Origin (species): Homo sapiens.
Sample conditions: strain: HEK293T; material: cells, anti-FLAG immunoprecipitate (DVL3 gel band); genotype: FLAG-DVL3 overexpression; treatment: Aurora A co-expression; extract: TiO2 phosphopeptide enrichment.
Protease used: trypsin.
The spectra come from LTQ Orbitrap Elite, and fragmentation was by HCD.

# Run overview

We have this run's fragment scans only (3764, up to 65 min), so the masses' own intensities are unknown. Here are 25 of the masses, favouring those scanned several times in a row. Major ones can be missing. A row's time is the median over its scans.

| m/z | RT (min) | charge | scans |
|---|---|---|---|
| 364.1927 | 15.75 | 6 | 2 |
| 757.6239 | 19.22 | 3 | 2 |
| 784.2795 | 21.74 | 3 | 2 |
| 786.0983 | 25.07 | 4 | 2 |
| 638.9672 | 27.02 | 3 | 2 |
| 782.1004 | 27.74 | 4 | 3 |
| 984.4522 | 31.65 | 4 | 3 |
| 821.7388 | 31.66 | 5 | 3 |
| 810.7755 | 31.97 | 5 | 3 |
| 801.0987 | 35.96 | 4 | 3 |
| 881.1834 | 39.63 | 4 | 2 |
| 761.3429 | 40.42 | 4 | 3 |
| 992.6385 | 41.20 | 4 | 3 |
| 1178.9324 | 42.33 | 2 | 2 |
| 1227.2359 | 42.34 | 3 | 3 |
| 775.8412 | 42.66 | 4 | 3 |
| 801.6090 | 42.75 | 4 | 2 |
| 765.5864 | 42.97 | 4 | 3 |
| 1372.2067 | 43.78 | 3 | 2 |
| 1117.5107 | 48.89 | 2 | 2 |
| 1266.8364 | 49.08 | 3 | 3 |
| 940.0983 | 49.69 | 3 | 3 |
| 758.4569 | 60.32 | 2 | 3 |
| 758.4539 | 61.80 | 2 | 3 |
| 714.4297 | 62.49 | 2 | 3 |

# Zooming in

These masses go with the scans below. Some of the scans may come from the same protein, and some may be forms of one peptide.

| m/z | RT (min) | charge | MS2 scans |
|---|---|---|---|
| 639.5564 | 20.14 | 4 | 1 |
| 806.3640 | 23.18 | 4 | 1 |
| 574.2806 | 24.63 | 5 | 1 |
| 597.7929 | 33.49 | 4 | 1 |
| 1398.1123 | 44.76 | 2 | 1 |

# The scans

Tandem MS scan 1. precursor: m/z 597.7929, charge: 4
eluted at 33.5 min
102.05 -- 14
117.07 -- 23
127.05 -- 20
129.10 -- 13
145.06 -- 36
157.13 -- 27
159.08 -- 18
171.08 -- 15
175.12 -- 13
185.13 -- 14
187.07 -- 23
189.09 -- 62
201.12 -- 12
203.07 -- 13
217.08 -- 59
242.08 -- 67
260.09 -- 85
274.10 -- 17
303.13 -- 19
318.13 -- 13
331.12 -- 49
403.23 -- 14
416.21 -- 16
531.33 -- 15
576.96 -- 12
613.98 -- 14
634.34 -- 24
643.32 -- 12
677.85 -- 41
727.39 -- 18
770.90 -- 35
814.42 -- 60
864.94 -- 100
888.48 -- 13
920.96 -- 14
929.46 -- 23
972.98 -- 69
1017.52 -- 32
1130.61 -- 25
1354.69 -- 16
Peptide: GSDALSETSSVSHIEDLEKVER
Posterior probability: 99%
What each peak is: {"864.94": "y15 2+", "260.09": "b3", "972.98": "y17 2+", "242.08": "b3-H2O", "189.09": "int. TS", "814.42": "y14 2+", "217.08": "int. SE", "331.12": "b4", "677.85": "y11 2+", "145.06": "b2", "770.90": "y13 2+", "1017.52": "y8", "157.13": "int. AL-CO", "1130.61": "y9", "634.34": "y10 2+", "117.07": "a2", "187.07": "int. DA", "929.46": "y16 2+", "127.05": "b2-H2O", "303.13": "a4", "727.39": "y12 2+", "159.08": "int. DA-CO", "274.10": "int. SDA", "1354.69": "y11", "171.08": "int. TS-H2O", "531.33": "y4", "102.05": "imm(E)", "403.23": "y3", "185.13": "int. AL", "318.13": "int. SET", "175.12": "y1", "203.07": "int. SD", "888.48": "y7", "576.96": "y15 3+", "201.12": "int. LS"}

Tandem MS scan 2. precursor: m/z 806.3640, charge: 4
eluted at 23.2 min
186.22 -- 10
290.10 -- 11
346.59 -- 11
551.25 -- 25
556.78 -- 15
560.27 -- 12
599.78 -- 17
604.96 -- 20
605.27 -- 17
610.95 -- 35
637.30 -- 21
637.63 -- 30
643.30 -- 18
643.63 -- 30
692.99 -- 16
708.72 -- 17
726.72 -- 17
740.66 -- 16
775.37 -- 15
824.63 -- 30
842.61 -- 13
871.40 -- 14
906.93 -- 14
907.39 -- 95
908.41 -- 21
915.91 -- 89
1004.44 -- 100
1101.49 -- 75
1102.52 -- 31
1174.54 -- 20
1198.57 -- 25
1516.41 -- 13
Peptide: QQSQPAKESS(+79.97)PPREEAPPPPPPTEDSC(+57.02)AK
Posterior probability: 40%
Close rivals: QQSQPAKES(+79.97)SPPREEAPPPPPPTEDSC(+57.02)AK (confidence 10%); QQS(+79.97)QPAKESSPPREEAPPPPPPTEDSC(+57.02)AK (confidence 5%)
The site of the modification is ambiguous.
What each peak is under the best match: {"1004.44": "y9", "907.39": "y8", "915.91": "b16 2+", "1101.49": "y10", "610.95": "b16 3+", "643.63": "b17 3+ isotope", "1198.57": "b22-NH3 2+", "551.25": "y10 2+", "643.30": "b17 3+", "599.78": "y11 2+"}

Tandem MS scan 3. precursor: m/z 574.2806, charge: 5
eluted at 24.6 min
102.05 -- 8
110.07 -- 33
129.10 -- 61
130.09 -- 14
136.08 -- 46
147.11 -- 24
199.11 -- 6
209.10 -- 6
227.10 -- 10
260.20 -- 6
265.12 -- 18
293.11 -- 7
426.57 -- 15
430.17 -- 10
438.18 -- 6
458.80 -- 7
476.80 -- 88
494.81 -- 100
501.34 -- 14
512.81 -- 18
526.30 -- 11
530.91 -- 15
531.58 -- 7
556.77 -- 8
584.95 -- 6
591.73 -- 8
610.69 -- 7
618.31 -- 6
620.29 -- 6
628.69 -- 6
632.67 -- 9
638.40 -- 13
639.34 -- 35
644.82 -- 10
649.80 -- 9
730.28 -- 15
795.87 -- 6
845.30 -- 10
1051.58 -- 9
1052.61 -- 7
Peptide: YEHANDDKSSLKSDPEGENIHAGLLK
Posterior probability: 90%
What each peak is: {"129.10": "y1-H2O", "136.08": "imm(Y)", "639.34": "y12 2+", "110.07": "imm(H)", "147.11": "y1", "265.12": "a2", "426.57": "y12 3+", "730.28": "b6", "530.91": "b14 3+", "501.34": "y5", "130.09": "y1-NH3", "638.40": "y6", "526.30": "y10 2+", "430.17": "b3", "227.10": "int. PE", "845.30": "b7", "1051.58": "y10", "102.05": "imm(E)", "293.11": "b2", "260.20": "y2", "438.18": "int. HAND", "209.10": "int. HA", "199.11": "int. PE-CO"}

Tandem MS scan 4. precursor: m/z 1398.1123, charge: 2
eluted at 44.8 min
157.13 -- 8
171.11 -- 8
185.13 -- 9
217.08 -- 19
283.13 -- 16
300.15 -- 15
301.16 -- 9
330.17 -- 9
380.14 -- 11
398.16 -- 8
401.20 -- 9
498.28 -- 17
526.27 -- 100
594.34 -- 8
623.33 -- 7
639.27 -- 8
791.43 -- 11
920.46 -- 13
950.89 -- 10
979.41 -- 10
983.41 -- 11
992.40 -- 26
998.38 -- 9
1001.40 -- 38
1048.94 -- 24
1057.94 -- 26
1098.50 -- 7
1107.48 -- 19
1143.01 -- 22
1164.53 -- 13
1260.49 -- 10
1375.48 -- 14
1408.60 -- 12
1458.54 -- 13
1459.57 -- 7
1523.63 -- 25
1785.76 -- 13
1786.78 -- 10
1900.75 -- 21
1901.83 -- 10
Peptide: GRSPQPPAEEDEDDFDDTLVAIDTY
Posterior probability: 99%
What each peak is: {"526.27": "b5", "1001.40": "b18 2+", "992.40": "b18-H2O 2+", "1057.94": "b19 2+", "1523.63": "b14", "1048.94": "b19-H2O 2+", "1143.01": "b21 2+", "1900.75": "b17", "1107.48": "b20 2+", "217.08": "int. DT", "283.13": "y2", "920.46": "b9", "1785.76": "b16", "1164.53": "b11", "1408.60": "b13", "380.14": "y3-H2O", "791.43": "b8", "950.89": "b17 2+", "185.13": "int. AI", "401.20": "int. AIDT", "330.17": "int. DTL", "301.16": "b3", "171.11": "int. VA", "157.13": "int. AI-CO", "398.16": "y3", "639.27": "int. PPAEED", "623.33": "b6"}

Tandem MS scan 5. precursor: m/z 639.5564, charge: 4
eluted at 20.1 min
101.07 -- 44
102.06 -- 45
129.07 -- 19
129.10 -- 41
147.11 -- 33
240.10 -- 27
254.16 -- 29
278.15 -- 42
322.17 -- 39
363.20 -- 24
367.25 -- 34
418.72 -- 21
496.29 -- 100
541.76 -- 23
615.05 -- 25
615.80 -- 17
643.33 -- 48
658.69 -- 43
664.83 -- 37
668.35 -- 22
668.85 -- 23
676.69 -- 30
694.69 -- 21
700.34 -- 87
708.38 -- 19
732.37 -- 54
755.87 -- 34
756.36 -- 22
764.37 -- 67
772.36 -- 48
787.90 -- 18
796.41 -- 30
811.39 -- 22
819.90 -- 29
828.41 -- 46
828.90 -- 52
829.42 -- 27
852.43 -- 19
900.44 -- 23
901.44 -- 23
Peptide: RPLEM(+15.99)EQQQAYRPEM(+15.99)KTEMK
Posterior probability: 95%
What each peak is: {"496.29": "b4", "700.34": "y11 2+", "764.37": "y12 2+", "732.37": "y12-CH4SO 2+", "828.90": "y13 2+ isotope", "643.33": "b5", "772.36": "b6", "828.41": "y13 2+", "102.06": "imm(E)", "101.07": "imm(Q)", "278.15": "y2", "129.10": "y1-H2O", "322.17": "b5 2+", "664.83": "y10 2+", "367.25": "b3", "147.11": "y1", "819.90": "y13-NH3 2+", "254.16": "b2", "901.44": "b7 isotope", "668.85": "y11-CH4SO 2+ isotope", "900.44": "b7", "668.35": "y11-CH4SO 2+"}

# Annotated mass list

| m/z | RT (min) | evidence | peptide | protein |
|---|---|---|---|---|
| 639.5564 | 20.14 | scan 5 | RPLEM(+15.99)EQQQAYRPEM(+15.99)KTEMK | HNRNPUL1 |
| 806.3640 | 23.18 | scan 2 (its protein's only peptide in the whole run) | QQSQPAKESS(+79.97)PPREEAPPPPPPTEDSC(+57.02)AK (only a guess) | SATB2, if the peptide is right (rests on one peptide) |
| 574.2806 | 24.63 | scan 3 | YEHANDDKSSLKSDPEGENIHAGLLK | PDXDC1 |
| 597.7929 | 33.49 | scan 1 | GSDALSETSSVSHIEDLEKVER | PDXDC1 |
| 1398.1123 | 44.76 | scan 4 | GRSPQPPAEEDEDDFDDTLVAIDTY | HNRNPUL1 |

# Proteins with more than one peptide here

- Scans 1 and 3: 2 peptides of Pyridoxal-dependent decarboxylase domain-containing protein 1 (PDXDC1, Q6P996). These scans cover residues 525-550 and 713-734 of its 788 residues.
- Scans 4 and 5: 2 peptides of Heterogeneous nuclear ribonucleoprotein U-like protein 1 (HNRNPUL1, Q9BUJ2). These scans cover residues 127-146 and 192-216 of its 856 residues.